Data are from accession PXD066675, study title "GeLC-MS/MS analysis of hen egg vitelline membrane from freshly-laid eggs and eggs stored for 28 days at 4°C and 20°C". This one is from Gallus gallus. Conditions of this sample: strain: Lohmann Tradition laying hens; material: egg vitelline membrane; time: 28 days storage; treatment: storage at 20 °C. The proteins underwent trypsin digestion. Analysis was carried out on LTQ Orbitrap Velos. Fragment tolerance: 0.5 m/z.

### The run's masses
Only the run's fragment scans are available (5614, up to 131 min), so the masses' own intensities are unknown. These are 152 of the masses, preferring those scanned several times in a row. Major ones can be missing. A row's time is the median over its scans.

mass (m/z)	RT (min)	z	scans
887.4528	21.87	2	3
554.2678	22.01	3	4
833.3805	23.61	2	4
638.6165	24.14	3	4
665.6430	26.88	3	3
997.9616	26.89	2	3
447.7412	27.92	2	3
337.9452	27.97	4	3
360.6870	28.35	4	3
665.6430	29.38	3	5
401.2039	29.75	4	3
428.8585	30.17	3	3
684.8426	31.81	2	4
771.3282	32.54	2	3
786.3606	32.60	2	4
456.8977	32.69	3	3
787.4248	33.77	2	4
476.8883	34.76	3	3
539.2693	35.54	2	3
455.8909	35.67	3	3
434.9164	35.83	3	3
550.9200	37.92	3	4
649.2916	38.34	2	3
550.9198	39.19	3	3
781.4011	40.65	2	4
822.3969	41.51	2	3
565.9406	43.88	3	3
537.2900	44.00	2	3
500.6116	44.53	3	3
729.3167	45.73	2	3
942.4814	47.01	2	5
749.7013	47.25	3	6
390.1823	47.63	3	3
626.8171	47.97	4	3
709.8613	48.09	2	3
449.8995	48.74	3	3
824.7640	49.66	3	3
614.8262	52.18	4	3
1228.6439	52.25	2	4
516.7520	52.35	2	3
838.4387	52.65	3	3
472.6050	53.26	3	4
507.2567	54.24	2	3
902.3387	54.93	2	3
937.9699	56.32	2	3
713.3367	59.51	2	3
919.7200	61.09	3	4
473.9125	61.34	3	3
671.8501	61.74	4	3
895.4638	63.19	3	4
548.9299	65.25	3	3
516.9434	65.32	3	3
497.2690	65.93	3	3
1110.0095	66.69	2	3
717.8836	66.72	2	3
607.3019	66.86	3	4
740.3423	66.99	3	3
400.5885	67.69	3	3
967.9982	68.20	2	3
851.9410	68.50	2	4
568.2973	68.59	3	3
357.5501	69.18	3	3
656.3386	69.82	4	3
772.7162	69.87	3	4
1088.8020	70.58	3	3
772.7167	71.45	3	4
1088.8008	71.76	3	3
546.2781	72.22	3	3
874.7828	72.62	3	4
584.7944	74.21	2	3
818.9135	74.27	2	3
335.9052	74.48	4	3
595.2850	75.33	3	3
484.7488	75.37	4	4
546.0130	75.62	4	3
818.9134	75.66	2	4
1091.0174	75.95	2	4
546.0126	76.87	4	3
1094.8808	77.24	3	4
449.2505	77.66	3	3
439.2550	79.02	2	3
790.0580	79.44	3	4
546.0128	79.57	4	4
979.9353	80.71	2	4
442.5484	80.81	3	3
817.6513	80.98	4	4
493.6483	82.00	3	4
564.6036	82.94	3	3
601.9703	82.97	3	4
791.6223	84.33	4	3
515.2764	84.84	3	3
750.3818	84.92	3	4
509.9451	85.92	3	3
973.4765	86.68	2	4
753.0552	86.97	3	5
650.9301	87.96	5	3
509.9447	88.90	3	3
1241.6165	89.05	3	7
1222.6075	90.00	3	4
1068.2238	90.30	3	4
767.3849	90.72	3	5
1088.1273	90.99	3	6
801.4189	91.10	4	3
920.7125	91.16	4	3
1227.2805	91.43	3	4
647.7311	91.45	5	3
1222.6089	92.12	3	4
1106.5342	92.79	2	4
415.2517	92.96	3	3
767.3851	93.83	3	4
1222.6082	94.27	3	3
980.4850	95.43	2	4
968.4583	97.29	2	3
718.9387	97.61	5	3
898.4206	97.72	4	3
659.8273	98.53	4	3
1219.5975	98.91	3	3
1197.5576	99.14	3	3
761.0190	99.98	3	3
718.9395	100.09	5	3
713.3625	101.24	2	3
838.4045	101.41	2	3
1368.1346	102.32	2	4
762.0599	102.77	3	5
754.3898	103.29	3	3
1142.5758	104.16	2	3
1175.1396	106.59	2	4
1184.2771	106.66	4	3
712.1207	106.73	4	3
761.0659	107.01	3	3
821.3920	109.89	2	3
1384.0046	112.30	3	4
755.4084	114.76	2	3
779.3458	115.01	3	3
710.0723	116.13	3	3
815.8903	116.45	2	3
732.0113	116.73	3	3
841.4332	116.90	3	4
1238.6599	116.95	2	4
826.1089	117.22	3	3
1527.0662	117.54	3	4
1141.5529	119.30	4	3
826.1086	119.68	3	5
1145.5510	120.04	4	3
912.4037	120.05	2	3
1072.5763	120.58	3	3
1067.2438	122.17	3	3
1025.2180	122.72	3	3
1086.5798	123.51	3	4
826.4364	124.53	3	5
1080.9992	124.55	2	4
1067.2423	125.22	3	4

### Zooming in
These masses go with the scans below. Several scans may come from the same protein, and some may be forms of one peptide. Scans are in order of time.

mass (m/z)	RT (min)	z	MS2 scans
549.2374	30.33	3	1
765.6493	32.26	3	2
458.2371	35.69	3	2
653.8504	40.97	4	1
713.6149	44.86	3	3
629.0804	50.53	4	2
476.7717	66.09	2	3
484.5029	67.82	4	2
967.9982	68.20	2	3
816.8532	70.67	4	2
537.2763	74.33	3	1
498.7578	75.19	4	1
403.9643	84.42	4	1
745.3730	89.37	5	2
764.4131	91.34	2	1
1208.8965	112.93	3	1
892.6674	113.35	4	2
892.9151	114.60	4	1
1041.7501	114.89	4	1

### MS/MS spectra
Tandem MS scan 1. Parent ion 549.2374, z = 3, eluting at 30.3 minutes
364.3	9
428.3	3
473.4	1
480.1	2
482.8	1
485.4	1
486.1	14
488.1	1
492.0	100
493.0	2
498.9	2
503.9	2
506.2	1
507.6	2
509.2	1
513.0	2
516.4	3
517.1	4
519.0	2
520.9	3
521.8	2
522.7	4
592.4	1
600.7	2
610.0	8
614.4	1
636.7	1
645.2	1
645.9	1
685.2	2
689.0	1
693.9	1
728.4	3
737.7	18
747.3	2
Candidate: GDPSAWSW(+31.99)GAEAHSR (confidence 75%); else GDPSAW(+31.99)SWGAEAHSR (confidence 10%)
The peaks do not settle the modification site.
From: Zona pellucida sperm-binding protein 3 (ZP3, P79762)
Explained peaks (top candidate):
- y7++, 364.3
- b5, 428.3
- y13-H2O+++, 486.1
- y13+++, 492.0
- y9++, 517.1
- y10++, 610.0
- y13++, 737.7

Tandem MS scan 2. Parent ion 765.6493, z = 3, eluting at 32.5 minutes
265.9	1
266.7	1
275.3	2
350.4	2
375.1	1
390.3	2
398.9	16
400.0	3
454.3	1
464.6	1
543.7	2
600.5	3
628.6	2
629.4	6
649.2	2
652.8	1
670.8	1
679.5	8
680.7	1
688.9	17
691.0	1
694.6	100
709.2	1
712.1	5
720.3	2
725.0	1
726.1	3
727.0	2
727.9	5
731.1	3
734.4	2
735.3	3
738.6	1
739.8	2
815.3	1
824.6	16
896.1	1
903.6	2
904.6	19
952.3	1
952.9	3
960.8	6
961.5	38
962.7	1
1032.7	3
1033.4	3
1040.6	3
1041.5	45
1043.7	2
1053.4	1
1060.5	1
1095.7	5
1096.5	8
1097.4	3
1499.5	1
Candidate: DVC(+57.02)NC(+57.02)C(+57.02)ETGNC(+57.02)EPPALSRR (confidence 99%)
From: Zona pellucida sperm-binding protein 3 (ZP3, P79762)
Explained peaks:
- y6++, 350.4
- y7++, 398.9
- y10++, 600.5
- y12++, 679.5
- y17+++, 694.6
- y16++, 960.8
- b9, 1096.5
- b9 M+1, 1097.4

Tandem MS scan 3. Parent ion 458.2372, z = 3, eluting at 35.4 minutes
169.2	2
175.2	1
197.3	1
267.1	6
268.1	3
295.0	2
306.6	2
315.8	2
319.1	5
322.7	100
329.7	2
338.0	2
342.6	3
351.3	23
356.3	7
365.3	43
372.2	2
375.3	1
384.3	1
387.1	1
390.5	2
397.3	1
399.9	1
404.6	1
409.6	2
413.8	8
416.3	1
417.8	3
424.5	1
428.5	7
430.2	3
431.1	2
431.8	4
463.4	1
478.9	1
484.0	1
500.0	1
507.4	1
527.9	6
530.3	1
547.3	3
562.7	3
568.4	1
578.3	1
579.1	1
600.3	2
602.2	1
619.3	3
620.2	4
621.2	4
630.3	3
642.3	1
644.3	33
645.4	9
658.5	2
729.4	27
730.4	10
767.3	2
Candidate: ARN(+0.98)TWVPVEGSR (confidence 90%)
From: Zona pellucida sperm-binding protein 3 (ZP3, P79762)
Explained peaks:
- y3, 319.1
- y6++, 322.7
- b6-H2O++, 356.3
- b6++, 365.3
- b7++, 413.8
- y4-H2O, 430.2
- b9++, 527.9
- y5, 547.3
- b5, 630.3
- y6, 644.3
- y6 M+1, 645.4
- b6, 729.4
- b6 M+1, 730.4

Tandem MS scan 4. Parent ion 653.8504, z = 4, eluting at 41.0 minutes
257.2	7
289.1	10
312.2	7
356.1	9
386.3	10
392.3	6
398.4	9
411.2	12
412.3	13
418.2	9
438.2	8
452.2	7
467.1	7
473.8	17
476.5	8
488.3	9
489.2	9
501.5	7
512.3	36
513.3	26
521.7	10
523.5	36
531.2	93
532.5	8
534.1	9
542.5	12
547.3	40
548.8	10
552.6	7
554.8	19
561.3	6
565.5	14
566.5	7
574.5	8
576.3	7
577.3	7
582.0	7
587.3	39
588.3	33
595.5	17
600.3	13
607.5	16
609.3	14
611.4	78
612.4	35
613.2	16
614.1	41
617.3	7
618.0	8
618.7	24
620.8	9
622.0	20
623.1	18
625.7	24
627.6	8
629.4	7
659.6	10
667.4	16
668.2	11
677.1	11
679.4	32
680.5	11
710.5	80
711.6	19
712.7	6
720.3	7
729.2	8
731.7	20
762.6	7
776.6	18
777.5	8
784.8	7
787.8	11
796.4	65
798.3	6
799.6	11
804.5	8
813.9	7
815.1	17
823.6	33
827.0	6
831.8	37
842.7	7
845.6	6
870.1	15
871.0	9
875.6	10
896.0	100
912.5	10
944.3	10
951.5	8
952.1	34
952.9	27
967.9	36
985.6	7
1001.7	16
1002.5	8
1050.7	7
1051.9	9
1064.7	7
Candidate: RAVAGSHPVAVQC(+57.02)QEAQLVVTVHR (confidence 99%)
From: Zona pellucida sperm-binding protein 3 (ZP3, P79762)
Explained peaks:
- y2, 312.2
- b4, 398.4
- y3, 411.2
- y7++, 412.3
- b9++ or b5-NH3, 438.2
- y8++, 476.5
- y4, 512.3
- b11++ or y13+++, 523.5
- b15+++, 531.2
- b6, 542.5
- b12++, 587.3
- y5, 611.4
- y5 M+1, 612.4
- b13++, 667.4
- b7, 679.4
- b7 M+1, 680.5
- y6, 710.5
- y6 M+1, 711.6
- b14++, 731.7
- b8, 776.6
- b8 M+1, 777.5
- b15++, 796.4
- y7, 823.6
- b16++, 831.8
- b9, 875.6
- b18++, 952.1
- y17++, 967.9
- b19++, 1001.7

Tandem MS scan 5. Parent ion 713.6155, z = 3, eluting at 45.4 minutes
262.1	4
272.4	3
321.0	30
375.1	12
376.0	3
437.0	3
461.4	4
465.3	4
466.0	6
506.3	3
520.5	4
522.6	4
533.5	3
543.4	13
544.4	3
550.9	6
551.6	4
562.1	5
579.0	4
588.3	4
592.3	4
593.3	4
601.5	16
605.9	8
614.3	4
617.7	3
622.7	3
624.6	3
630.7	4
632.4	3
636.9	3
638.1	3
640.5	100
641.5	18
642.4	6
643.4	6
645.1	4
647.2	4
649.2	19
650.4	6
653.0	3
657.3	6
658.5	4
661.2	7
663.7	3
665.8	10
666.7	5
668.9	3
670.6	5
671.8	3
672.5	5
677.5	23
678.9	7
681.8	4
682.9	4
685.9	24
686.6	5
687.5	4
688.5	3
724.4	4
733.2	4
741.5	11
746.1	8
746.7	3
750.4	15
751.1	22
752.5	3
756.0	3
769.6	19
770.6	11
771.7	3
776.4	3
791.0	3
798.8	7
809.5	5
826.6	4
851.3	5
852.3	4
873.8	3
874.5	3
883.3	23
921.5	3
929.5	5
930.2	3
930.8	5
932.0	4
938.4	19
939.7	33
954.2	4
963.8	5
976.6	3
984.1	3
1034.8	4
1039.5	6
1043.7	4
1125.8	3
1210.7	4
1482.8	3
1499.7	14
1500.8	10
Candidate: DVC(+57.02)NC(+57.02)C(+57.02)ETGNC(+57.02)EPPALSR (confidence 99%)
From: Zona pellucida sperm-binding protein 3 (ZP3, P79762)
Explained peaks:
- y2, 262.1
- y6++, 321.0
- b3 or y3, 375.1
- y5, 543.4
- y5 M+1, 544.4
- y10++, 550.9
- y11++, 601.5
- y6, 640.5
- y6 M+1, 641.5
- b5, 649.2
- b5 M+1, 650.4
- y12++, 665.8
- b11++, 685.9
- b12-H2O++, 741.5
- y13++, 746.1
- b12++, 750.4
- y7, 769.6
- y7 M+1, 770.6
- y15++ or b15++, 883.3
- y8, 929.5
- b7, 938.4
- b16++, 939.7
- b8, 1039.5
- y9, 1043.7
- b12, 1499.7
- b12 M+1, 1500.8

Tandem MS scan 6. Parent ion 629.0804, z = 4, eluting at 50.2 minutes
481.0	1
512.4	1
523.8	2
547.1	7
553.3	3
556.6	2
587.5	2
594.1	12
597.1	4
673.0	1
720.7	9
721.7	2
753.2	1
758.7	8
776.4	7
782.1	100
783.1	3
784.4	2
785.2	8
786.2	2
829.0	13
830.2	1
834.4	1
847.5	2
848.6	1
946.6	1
Candidate: AVAGSH(+57.02)PVAVQC(+57.02)QEAQLVVTVHR (confidence 35%)
From: Zona pellucida sperm-binding protein 3 (ZP3, P79762), if the peptide is right
Explained peaks:
- y12++, 720.7
- b15++ or y21+++, 782.1
- b9, 847.5
- b9 M+1, 848.6

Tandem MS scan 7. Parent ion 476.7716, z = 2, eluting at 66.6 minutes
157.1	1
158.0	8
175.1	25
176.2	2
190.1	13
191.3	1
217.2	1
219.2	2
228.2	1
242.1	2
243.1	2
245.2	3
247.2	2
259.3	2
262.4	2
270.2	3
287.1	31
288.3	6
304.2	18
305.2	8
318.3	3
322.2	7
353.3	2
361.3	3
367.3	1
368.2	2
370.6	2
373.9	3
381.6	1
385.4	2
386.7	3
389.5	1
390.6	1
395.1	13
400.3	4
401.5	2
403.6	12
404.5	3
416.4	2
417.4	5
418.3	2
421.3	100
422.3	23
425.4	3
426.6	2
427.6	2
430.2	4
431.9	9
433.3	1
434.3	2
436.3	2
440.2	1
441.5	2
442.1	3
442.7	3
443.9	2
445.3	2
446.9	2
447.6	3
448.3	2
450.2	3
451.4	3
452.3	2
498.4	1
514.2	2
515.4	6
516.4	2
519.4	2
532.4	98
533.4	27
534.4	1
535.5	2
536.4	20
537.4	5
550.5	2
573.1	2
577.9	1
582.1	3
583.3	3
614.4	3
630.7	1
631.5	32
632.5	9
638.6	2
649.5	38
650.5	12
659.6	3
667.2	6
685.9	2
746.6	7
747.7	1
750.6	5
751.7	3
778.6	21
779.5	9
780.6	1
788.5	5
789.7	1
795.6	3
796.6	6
Candidate: FRIDVFR (confidence 99%)
From: Zona pellucida sperm-binding protein 3 (ZP3, P79762)
Explained peaks:
- y1, 175.1
- b2-NH3, 287.1
- b2, 304.2
- y2, 322.2
- b3-NH3, 400.3
- y6++, 403.6
- b3, 417.4
- b3 M+1, 418.3
- y3, 421.3
- y3 M+1, 422.3
- b4-NH3, 515.4
- b4-NH3 M+1, 516.4
- b4, 532.4
- b4 M+1, 533.4
- y4, 536.4
- y4 M+1, 537.4
- b5-NH3, 614.4
- b5, 631.5
- b5 M+1, 632.5
- y5, 649.5
- y5 M+1, 650.5
- b6, 778.6
- b6 M+1, 779.5
- y6-NH3, 788.5

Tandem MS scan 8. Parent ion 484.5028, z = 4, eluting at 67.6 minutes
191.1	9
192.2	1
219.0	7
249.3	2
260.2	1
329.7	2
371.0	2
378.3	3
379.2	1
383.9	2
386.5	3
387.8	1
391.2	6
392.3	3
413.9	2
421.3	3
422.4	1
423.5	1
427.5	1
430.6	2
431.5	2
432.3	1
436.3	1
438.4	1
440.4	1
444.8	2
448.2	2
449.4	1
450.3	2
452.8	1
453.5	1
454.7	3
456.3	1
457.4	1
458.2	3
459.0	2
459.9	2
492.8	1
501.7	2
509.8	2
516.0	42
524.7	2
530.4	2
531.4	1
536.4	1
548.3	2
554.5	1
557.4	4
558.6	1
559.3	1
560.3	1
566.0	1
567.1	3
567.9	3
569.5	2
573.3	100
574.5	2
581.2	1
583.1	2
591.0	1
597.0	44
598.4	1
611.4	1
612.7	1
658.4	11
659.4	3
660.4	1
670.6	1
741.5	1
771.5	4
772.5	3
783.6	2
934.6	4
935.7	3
Candidate: FAGDNRNLIYITC(+57.02)HLK (confidence 99%)
From: Zona pellucida sperm-binding protein 3 (ZP3, P79762)
Explained peaks:
- a2, 191.1
- y5++, 329.7
- y6++, 386.5
- b4, 391.2
- b8++, 444.8
- y12+++, 516.0
- y8++, 524.7
- y4, 557.4
- y14+++, 573.3
- b10++, 583.1
- y15+++ or b15+++, 597.0
- y5, 658.4
- y5 M+1, 659.4
- y6, 771.5
- y7, 934.6
- y7 M+1, 935.7

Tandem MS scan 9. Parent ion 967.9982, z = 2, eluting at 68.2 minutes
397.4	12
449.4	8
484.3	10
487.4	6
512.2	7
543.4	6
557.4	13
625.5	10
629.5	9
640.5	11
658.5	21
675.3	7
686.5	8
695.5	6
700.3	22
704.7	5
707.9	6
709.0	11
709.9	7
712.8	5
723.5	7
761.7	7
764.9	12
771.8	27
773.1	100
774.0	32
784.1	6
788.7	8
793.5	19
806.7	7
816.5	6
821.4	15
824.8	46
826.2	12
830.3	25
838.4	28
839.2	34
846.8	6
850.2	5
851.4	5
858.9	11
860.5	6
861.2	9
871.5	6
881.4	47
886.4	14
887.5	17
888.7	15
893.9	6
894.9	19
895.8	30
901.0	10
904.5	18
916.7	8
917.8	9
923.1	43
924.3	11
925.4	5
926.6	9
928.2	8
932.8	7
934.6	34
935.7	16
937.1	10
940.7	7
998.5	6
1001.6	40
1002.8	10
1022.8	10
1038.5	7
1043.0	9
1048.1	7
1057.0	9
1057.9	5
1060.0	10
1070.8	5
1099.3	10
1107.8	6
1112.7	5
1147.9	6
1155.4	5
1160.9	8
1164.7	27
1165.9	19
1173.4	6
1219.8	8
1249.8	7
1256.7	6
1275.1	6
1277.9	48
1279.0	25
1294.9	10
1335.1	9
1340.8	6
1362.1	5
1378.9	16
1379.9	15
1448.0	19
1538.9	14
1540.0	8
Same neutral mass as scan 8, in a different charge state. The peaks in common include scan 8's y4, y5 and y7.
Candidate: FAGDNRNLIYITC(+57.02)HLK (confidence 99%)
From: Zona pellucida sperm-binding protein 3 (ZP3, P79762)
Explained peaks:
- y3, 397.4
- b5-H2O, 487.4
- y4, 557.4
- y5, 658.5
- y12++, 773.1
- a8, 860.5
- b8-NH3, 871.5
- y7, 934.6
- y7 M+1, 935.7
- b9, 1001.6
- y9, 1160.9
- b10, 1164.7
- b10 M+1, 1165.9
- a11, 1249.8
- y10-H2O, 1256.7
- b11, 1277.9
- b11 M+1, 1279.0
- b12, 1378.9
- b12 M+1, 1379.9
- b13, 1538.9
- b13 M+1, 1540.0

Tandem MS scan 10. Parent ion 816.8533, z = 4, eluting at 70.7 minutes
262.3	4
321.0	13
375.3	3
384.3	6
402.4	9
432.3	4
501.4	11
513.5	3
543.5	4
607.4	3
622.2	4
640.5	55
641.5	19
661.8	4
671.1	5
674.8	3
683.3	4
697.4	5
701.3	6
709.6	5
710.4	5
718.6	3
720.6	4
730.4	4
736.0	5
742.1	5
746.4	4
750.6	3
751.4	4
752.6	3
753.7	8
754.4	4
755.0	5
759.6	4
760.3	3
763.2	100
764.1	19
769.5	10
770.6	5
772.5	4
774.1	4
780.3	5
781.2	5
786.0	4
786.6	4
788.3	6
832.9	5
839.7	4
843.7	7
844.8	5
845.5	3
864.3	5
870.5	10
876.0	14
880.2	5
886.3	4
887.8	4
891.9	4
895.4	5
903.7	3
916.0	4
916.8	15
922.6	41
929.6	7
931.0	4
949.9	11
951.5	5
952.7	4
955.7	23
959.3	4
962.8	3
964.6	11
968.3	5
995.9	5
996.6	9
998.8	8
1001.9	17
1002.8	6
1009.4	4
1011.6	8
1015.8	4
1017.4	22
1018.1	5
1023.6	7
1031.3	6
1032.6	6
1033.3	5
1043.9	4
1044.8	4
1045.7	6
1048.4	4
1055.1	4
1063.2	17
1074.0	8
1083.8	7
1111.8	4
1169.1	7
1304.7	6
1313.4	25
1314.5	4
Against scan 5, this peptide measures about 1125.56 Da heavier. Shared peaks include scan 5's y2, y5, y6, y6++, y7 and y8. Shifted by that mass, divided by the ion's charge: scan 5's b12++ to 1313.4 (b22++ here).
Candidate: NTWVPVEGSRDVC(+57.02)NC(+57.02)C(+57.02)ETGNC(+57.02)EPPALSR (confidence 99%)
From: Zona pellucida sperm-binding protein 3 (ZP3, P79762)
Explained peaks:
- y2, 262.3
- y6++, 321.0
- y3, 375.3
- b3-H2O, 384.3
- b3, 402.4
- b4, 501.4
- y5, 543.5
- y6, 640.5
- y6 M+1, 641.5
- b6, 697.4
- y7, 769.5
- y7 M+1, 770.6
- y8, 929.6
- y26+++, 1017.4
- b22++, 1313.4

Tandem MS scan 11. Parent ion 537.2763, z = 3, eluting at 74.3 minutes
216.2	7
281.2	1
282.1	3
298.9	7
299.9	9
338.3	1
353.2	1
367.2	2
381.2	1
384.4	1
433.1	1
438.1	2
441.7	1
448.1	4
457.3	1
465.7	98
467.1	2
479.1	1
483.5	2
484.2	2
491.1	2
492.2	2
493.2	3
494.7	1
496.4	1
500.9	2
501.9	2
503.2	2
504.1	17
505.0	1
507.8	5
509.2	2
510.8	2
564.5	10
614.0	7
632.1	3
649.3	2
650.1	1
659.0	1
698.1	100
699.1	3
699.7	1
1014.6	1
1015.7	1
Candidate: TNPAVIPIECHYPR (confidence 90%)
From: Zona pellucida sperm-binding protein 3 (ZP3, P79762)
Explained peaks:
- b2, 216.2
- y12+++, 465.7
- b5, 483.5
- y8++, 507.8
- y9++, 564.5
- y10++, 614.0
- y11++, 649.3
- y12++, 698.1

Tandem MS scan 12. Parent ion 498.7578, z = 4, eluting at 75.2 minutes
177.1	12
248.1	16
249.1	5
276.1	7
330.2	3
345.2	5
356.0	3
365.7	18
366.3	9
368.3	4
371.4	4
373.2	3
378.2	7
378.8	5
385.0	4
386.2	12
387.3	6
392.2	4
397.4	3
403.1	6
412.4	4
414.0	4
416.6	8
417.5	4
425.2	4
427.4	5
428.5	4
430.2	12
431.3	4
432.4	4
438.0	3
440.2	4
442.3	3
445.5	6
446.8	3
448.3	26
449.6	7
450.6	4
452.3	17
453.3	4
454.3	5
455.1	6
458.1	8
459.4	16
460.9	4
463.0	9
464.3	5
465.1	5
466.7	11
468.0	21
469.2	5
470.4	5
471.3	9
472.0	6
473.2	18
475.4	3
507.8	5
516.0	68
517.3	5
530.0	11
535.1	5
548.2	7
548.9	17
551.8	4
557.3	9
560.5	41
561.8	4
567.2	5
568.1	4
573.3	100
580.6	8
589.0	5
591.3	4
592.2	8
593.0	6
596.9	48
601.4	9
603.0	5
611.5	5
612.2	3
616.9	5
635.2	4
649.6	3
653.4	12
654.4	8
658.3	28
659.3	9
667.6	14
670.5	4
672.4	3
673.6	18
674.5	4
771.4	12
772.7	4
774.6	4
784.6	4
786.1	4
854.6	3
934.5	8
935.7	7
Compared with scan 8, this peptide measures about 57.02 Da heavier. Shared peaks include that scan's y4, y5, y6, y6++, y7 and y12+++. Moved by the same mass, divided by the ion's charge: scan 8's b4 to 448.3, b8++ to 473.2.
Candidate: FAGD(+57.02)NRNLIYITC(+57.02)HLK (confidence 70%)
From: Zona pellucida sperm-binding protein 3 (ZP3, P79762), if the peptide is right
Explained peaks:
- a3, 248.1
- b3, 276.1
- y6++, 386.2
- y3, 397.4
- b7++, 416.6
- b4-H2O, 430.2
- b4-H2O M+1, 431.3
- b4, 448.3
- y7++, 468.0
- b8++, 473.2
- y12+++, 516.0
- b9++, 530.0
- y4, 557.3
- y13+++, 573.3
- y5, 658.3
- y5 M+1, 659.3
- y6, 771.4
- y7, 934.5

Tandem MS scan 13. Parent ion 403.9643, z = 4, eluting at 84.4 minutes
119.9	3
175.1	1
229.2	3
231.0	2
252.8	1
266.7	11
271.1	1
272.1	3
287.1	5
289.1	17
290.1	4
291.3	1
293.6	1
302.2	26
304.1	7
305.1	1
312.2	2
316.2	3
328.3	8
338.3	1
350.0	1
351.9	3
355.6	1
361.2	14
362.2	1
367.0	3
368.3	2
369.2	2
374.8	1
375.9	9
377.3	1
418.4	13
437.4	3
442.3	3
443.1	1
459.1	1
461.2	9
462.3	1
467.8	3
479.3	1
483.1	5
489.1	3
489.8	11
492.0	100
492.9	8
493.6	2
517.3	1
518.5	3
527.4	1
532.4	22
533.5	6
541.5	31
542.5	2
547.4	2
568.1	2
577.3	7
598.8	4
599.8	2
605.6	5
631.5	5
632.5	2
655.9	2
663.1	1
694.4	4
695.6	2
Candidate: FRIDVFRFAGDNR (confidence 99%)
From: Zona pellucida sperm-binding protein 3 (ZP3, P79762)
Explained peaks:
- b4++ or y5++, 266.7
- y2, 289.1
- b2, 304.1
- y8+++, 328.3
- y9+++ or b8+++, 361.2
- y7++, 418.4
- y4, 461.2
- y4 M+1, 462.3
- b7++, 467.8
- y8++, 492.0
- y5 or b4, 532.4
- y9++ or b8++, 541.5
- y10++, 598.8
- b5, 631.5
- b5 M+1, 632.5

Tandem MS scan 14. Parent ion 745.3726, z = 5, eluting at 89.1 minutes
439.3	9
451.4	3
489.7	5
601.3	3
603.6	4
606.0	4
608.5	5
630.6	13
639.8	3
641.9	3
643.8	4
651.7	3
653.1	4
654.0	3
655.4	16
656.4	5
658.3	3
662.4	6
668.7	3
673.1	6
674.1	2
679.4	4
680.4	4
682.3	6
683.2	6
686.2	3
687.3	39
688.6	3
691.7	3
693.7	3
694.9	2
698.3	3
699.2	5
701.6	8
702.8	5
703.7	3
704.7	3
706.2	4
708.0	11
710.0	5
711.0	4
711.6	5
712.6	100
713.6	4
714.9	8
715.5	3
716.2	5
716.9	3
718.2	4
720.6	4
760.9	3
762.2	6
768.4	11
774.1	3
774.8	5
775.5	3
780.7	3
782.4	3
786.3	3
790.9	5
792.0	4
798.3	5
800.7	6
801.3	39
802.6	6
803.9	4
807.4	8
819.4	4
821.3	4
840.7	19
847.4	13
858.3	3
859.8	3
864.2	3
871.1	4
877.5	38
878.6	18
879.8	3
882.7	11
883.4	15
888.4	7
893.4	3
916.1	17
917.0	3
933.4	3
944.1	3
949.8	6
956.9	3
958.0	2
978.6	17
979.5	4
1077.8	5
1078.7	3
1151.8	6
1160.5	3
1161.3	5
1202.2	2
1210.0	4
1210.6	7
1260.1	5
Candidate: HSSLNAAHNTVTFAAGLH(+57.02)EC(+57.02)GSVVQVTPDTLIYR (confidence 20%); else H(+57.02)SSLNAAHNTVTFAAGLHEC(+57.02)GSVVQVTPDTLIYR (confidence 5%); else HSSLNAAH(+57.02)NTVTFAAGLHEC(+57.02)GSVVQVTPDTLIYR (confidence 5%)
The peaks do not settle the modification site.
From: Zona pellucida sperm-binding protein 3 (ZP3, P79762), if the peptide is right
Explained peaks (top candidate):
- y7++, 439.3
- b8-NH3 or b23-H2O+++, 801.3
- b17++, 847.4
- y7, 877.5
- y7 M+1, 878.6
- b25+++, 882.7
- b26+++, 916.1
- y8, 978.6
- y8 M+1, 979.5

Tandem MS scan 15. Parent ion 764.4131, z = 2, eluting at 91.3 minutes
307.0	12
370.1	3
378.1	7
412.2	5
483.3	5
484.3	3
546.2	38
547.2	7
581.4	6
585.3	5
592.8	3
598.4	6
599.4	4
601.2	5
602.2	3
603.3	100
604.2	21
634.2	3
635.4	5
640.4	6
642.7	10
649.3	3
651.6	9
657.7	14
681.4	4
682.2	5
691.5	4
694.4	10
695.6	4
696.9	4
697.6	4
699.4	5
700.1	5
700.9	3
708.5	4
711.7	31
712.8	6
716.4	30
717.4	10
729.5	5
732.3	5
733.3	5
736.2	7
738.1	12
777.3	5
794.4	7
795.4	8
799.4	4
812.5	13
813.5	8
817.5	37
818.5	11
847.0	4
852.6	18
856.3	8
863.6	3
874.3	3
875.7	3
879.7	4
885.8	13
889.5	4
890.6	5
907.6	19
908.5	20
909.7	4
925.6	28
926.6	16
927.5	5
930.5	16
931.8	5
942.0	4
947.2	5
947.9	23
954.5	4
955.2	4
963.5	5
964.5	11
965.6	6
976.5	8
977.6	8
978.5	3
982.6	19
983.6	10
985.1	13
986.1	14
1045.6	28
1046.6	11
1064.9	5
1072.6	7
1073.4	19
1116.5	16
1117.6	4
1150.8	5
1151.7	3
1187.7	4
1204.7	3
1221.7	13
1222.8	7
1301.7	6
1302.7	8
Candidate: LINAADLTLGPAAC(+57.02)K (confidence 99%)
From: Zona pellucida sperm-binding protein 3 (ZP3, P79762)
Explained peaks:
- y3, 378.1
- b4, 412.2
- b5, 483.3
- y5, 546.2
- y5 M+1, 547.2
- b6, 598.4
- y6, 603.3
- y6 M+1, 604.2
- y13++, 651.6
- b7-NH3, 694.4
- y7, 716.4
- y7 M+1, 717.4
- b8-H2O, 794.4
- b8-NH3, 795.4
- y8-H2O, 799.4
- b8, 812.5
- b8 M+1, 813.5
- y8, 817.5
- y8 M+1, 818.5
- b9-H2O, 907.6
- b9-NH3, 908.5
- b9-NH3 M+1, 909.7
- b9, 925.6
- b9 M+1, 926.6
- y9, 930.5
- b10-H2O, 964.5
- b10, 982.6
- b10 M+1, 983.6
- y10, 1045.6
- y10 M+1, 1046.6
- y11, 1116.5
- y11 M+1, 1117.6
- b12, 1150.8
- b12 M+1, 1151.7
- y12, 1187.7
- b13-NH3, 1204.7
- b13, 1221.7
- b13 M+1, 1222.8
- y13, 1301.7

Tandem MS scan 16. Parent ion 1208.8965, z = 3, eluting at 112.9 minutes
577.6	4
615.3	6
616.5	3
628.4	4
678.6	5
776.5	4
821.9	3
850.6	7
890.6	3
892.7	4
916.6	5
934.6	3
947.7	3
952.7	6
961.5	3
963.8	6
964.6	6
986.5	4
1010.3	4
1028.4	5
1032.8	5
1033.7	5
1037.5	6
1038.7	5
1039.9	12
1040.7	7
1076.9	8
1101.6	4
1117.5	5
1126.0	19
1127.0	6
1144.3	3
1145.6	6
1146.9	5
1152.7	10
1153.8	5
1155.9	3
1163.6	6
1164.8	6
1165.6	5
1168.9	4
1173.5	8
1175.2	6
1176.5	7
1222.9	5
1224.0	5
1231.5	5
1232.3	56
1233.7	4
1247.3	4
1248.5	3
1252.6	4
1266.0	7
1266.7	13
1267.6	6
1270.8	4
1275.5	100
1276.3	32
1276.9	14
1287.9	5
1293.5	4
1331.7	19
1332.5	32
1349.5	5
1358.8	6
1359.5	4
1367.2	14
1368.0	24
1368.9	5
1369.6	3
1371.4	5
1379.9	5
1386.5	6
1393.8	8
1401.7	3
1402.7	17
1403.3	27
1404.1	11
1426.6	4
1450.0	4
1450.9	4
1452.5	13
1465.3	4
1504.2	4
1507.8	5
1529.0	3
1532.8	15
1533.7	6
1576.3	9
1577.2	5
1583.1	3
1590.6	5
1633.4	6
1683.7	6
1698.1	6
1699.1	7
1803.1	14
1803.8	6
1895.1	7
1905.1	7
Candidate: LFVDSC(+57.02)VAALSPDGDSSPH(+57.02)YAIIDFNGC(+57.02)LVDGR (confidence 65%)
From: Zona pellucida sperm-binding protein 3 (ZP3, P79762), if the peptide is right
Explained peaks:
- y7, 776.5
- y9, 1037.5
- y18++, 1039.9
- b11-H2O, 1145.6
- y10, 1152.7
- y10 M+1, 1153.8
- b11, 1163.6
- y23++, 1275.5
- y24++, 1331.7
- y25++, 1367.2
- b25++, 1368.0
- y26-H2O++, 1393.8
- y26++, 1402.7
- y27++, 1452.5
- y30++, 1633.4

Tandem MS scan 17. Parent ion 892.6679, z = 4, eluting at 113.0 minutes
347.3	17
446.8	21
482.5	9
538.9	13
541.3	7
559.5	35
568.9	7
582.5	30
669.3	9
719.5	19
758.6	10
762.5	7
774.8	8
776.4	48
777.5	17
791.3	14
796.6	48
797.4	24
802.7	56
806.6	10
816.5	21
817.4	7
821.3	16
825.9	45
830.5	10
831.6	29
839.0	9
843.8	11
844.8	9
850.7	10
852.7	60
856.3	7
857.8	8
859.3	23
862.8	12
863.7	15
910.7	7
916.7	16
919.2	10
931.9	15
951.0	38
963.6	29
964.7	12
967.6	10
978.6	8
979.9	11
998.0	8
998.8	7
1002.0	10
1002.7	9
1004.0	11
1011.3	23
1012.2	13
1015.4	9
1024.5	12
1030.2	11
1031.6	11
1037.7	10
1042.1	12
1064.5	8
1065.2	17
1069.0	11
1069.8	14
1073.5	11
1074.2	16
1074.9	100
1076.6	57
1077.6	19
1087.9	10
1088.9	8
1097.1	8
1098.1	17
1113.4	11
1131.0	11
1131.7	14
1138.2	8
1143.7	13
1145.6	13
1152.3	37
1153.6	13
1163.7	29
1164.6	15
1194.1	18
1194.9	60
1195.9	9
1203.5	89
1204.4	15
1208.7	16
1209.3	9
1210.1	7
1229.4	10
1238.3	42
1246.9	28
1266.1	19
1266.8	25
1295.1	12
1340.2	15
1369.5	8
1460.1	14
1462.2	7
Candidate: LFVDSC(+57.02)VAALSPDGDSSPHYAIIDFNGC(+57.02)LVDGR (confidence 99%)
From: Zona pellucida sperm-binding protein 3 (ZP3, P79762)
Explained peaks:
- y3, 347.3
- y5-H2O, 541.3
- y5, 559.5
- b11++, 582.5
- y6, 719.5
- y7, 776.4
- y7 M+1, 777.5
- y22+++, 802.7
- b7, 821.3
- b17-H2O++, 852.7
- b9, 963.6
- b9 M+1, 964.7
- y17++, 967.6
- b19++, 978.6
- y18++, 1011.3
- y9, 1037.7
- y19++, 1069.0
- b10, 1076.6
- b10 M+1, 1077.6
- y20++, 1097.1
- b11-H2O or y21-H2O++, 1145.6
- b22++, 1152.3
- b11, 1163.7
- b11 M+1, 1164.6
- y22++, 1203.5
- b23++, 1208.7
- y23++, 1246.9

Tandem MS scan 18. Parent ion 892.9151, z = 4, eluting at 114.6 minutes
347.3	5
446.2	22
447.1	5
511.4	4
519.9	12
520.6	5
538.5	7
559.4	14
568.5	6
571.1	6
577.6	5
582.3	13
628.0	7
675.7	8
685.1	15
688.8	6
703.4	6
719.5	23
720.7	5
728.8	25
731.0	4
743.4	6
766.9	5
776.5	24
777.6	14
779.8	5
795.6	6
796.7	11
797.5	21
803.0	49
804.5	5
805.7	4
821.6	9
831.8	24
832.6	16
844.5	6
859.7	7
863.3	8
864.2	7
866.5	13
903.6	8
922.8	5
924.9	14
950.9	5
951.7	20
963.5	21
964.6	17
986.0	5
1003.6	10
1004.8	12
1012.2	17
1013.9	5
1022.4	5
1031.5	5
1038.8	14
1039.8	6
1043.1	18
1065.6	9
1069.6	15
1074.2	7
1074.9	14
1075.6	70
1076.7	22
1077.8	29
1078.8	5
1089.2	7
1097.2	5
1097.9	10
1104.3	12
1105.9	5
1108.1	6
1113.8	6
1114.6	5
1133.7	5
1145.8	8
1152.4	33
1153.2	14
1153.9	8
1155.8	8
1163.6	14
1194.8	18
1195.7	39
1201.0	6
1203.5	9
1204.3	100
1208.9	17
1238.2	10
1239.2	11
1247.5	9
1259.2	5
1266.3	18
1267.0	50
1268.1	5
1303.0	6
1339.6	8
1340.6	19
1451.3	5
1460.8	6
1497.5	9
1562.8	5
Against scan 17, the neutral mass is about 0.99 Da heavier. Recurring here: that scan's b22++, b23++, y3, y5, y6, y7, y22++ and y22+++.
Candidate: LFVDSC(+57.02)VAALSPDGDSSPHYAIIDFN(+0.98)GC(+57.02)LVDGR (confidence 90%)
From: Zona pellucida sperm-binding protein 3 (ZP3, P79762)
Explained peaks:
- y3, 347.3
- y4, 446.2
- y4 M+1, 447.1
- y9++, 519.9
- y5, 559.4
- y6, 719.5
- y7, 776.5
- y7 M+1, 777.6
- y22+++, 803.0
- b7, 821.6
- y16++, 924.9
- b9, 963.5
- b22++, 1152.4
- b11, 1163.6
- y22-H2O++, 1194.8
- y22++, 1203.5
- b23++, 1208.9
- y23-H2O++, 1238.2
- y23++, 1247.5
- b24++, 1266.3
- y11, 1267.0
- y11 M+1, 1268.1
- y25++ or b25++, 1339.6

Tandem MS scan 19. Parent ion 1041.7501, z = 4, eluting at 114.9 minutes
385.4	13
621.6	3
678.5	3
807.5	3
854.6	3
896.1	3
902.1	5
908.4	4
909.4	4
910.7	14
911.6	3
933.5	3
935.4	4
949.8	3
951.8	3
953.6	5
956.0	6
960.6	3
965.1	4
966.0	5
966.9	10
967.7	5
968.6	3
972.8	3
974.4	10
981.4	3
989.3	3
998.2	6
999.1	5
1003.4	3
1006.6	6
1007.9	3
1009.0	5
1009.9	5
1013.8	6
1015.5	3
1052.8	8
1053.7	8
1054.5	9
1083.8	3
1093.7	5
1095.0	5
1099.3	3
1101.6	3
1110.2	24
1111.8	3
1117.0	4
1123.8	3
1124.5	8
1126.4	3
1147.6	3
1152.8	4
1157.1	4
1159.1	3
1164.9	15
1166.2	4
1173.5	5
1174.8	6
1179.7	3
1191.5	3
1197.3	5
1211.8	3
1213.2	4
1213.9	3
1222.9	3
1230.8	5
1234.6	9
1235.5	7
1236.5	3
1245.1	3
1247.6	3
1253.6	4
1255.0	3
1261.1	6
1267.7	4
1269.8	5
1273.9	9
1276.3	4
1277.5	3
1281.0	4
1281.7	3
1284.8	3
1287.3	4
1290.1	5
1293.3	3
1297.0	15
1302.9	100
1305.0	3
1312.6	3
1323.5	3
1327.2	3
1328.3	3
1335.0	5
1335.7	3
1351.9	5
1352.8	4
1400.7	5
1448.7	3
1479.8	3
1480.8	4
Candidate: LM(+15.99)SDDW(+31.99)STERPFTGFQLGDILNIQAEVSTENHVPLR (confidence 70%)
From: Zona pellucida sperm-binding protein 3 (ZP3, P79762), if the peptide is right
Explained peaks:
- y3, 385.4
- y16++, 910.7
- y17++, 966.9
- y9 or y19++, 1052.8
- y32+++, 1234.6
- y13, 1479.8

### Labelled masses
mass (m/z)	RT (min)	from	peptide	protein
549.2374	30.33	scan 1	GDPSAWSW(+31.99)GAEAHSR (site uncertain)	ZP3
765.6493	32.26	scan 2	DVC(+57.02)NC(+57.02)C(+57.02)ETGNC(+57.02)EPPALSRR	ZP3
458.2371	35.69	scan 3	ARN(+0.98)TWVPVEGSR	ZP3
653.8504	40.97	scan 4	RAVAGSHPVAVQC(+57.02)QEAQLVVTVHR	ZP3
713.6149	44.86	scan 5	DVC(+57.02)NC(+57.02)C(+57.02)ETGNC(+57.02)EPPALSR	ZP3
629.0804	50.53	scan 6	AVAGSH(+57.02)PVAVQC(+57.02)QEAQLVVTVHR (only a guess)	ZP3, if the peptide is right
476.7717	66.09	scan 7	FRIDVFR	ZP3
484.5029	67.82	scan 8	FAGDNRNLIYITC(+57.02)HLK	ZP3
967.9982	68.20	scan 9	FAGDNRNLIYITC(+57.02)HLK	ZP3
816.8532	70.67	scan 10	NTWVPVEGSRDVC(+57.02)NC(+57.02)C(+57.02)ETGNC(+57.02)EPPALSR	ZP3
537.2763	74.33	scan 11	TNPAVIPIECHYPR	ZP3
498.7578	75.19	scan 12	FAGD(+57.02)NRNLIYITC(+57.02)HLK (uncertain)	ZP3, if the peptide is right
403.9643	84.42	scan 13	FRIDVFRFAGDNR	ZP3
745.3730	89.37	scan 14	HSSLNAAHNTVTFAAGLH(+57.02)EC(+57.02)GSVVQVTPDTLIYR (only a guess)	ZP3, if the peptide is right
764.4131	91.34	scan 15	LINAADLTLGPAAC(+57.02)K	ZP3
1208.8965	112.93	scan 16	LFVDSC(+57.02)VAALSPDGDSSPH(+57.02)YAIIDFNGC(+57.02)LVDGR (uncertain)	ZP3, if the peptide is right
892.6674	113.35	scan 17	LFVDSC(+57.02)VAALSPDGDSSPHYAIIDFNGC(+57.02)LVDGR	ZP3
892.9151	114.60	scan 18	LFVDSC(+57.02)VAALSPDGDSSPHYAIIDFN(+0.98)GC(+57.02)LVDGR	ZP3
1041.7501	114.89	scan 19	LM(+15.99)SDDW(+31.99)STERPFTGFQLGDILNIQAEVSTENHVPLR (uncertain)	ZP3, if the peptide is right

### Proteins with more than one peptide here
- Scans 1, 2, 3, 4, 5, 7, 8, 9, 10, 11, 13, 15, 17 and 18: 12 peptides of Zona pellucida sperm-binding protein 3 (ZP3, P79762). These scans cover residues 32-69, 77-91, 143-156, 224-256, 276-298 and 318-348 of its 437 residues. Scans 6, 12, 14, 16 and 19 may belong here too.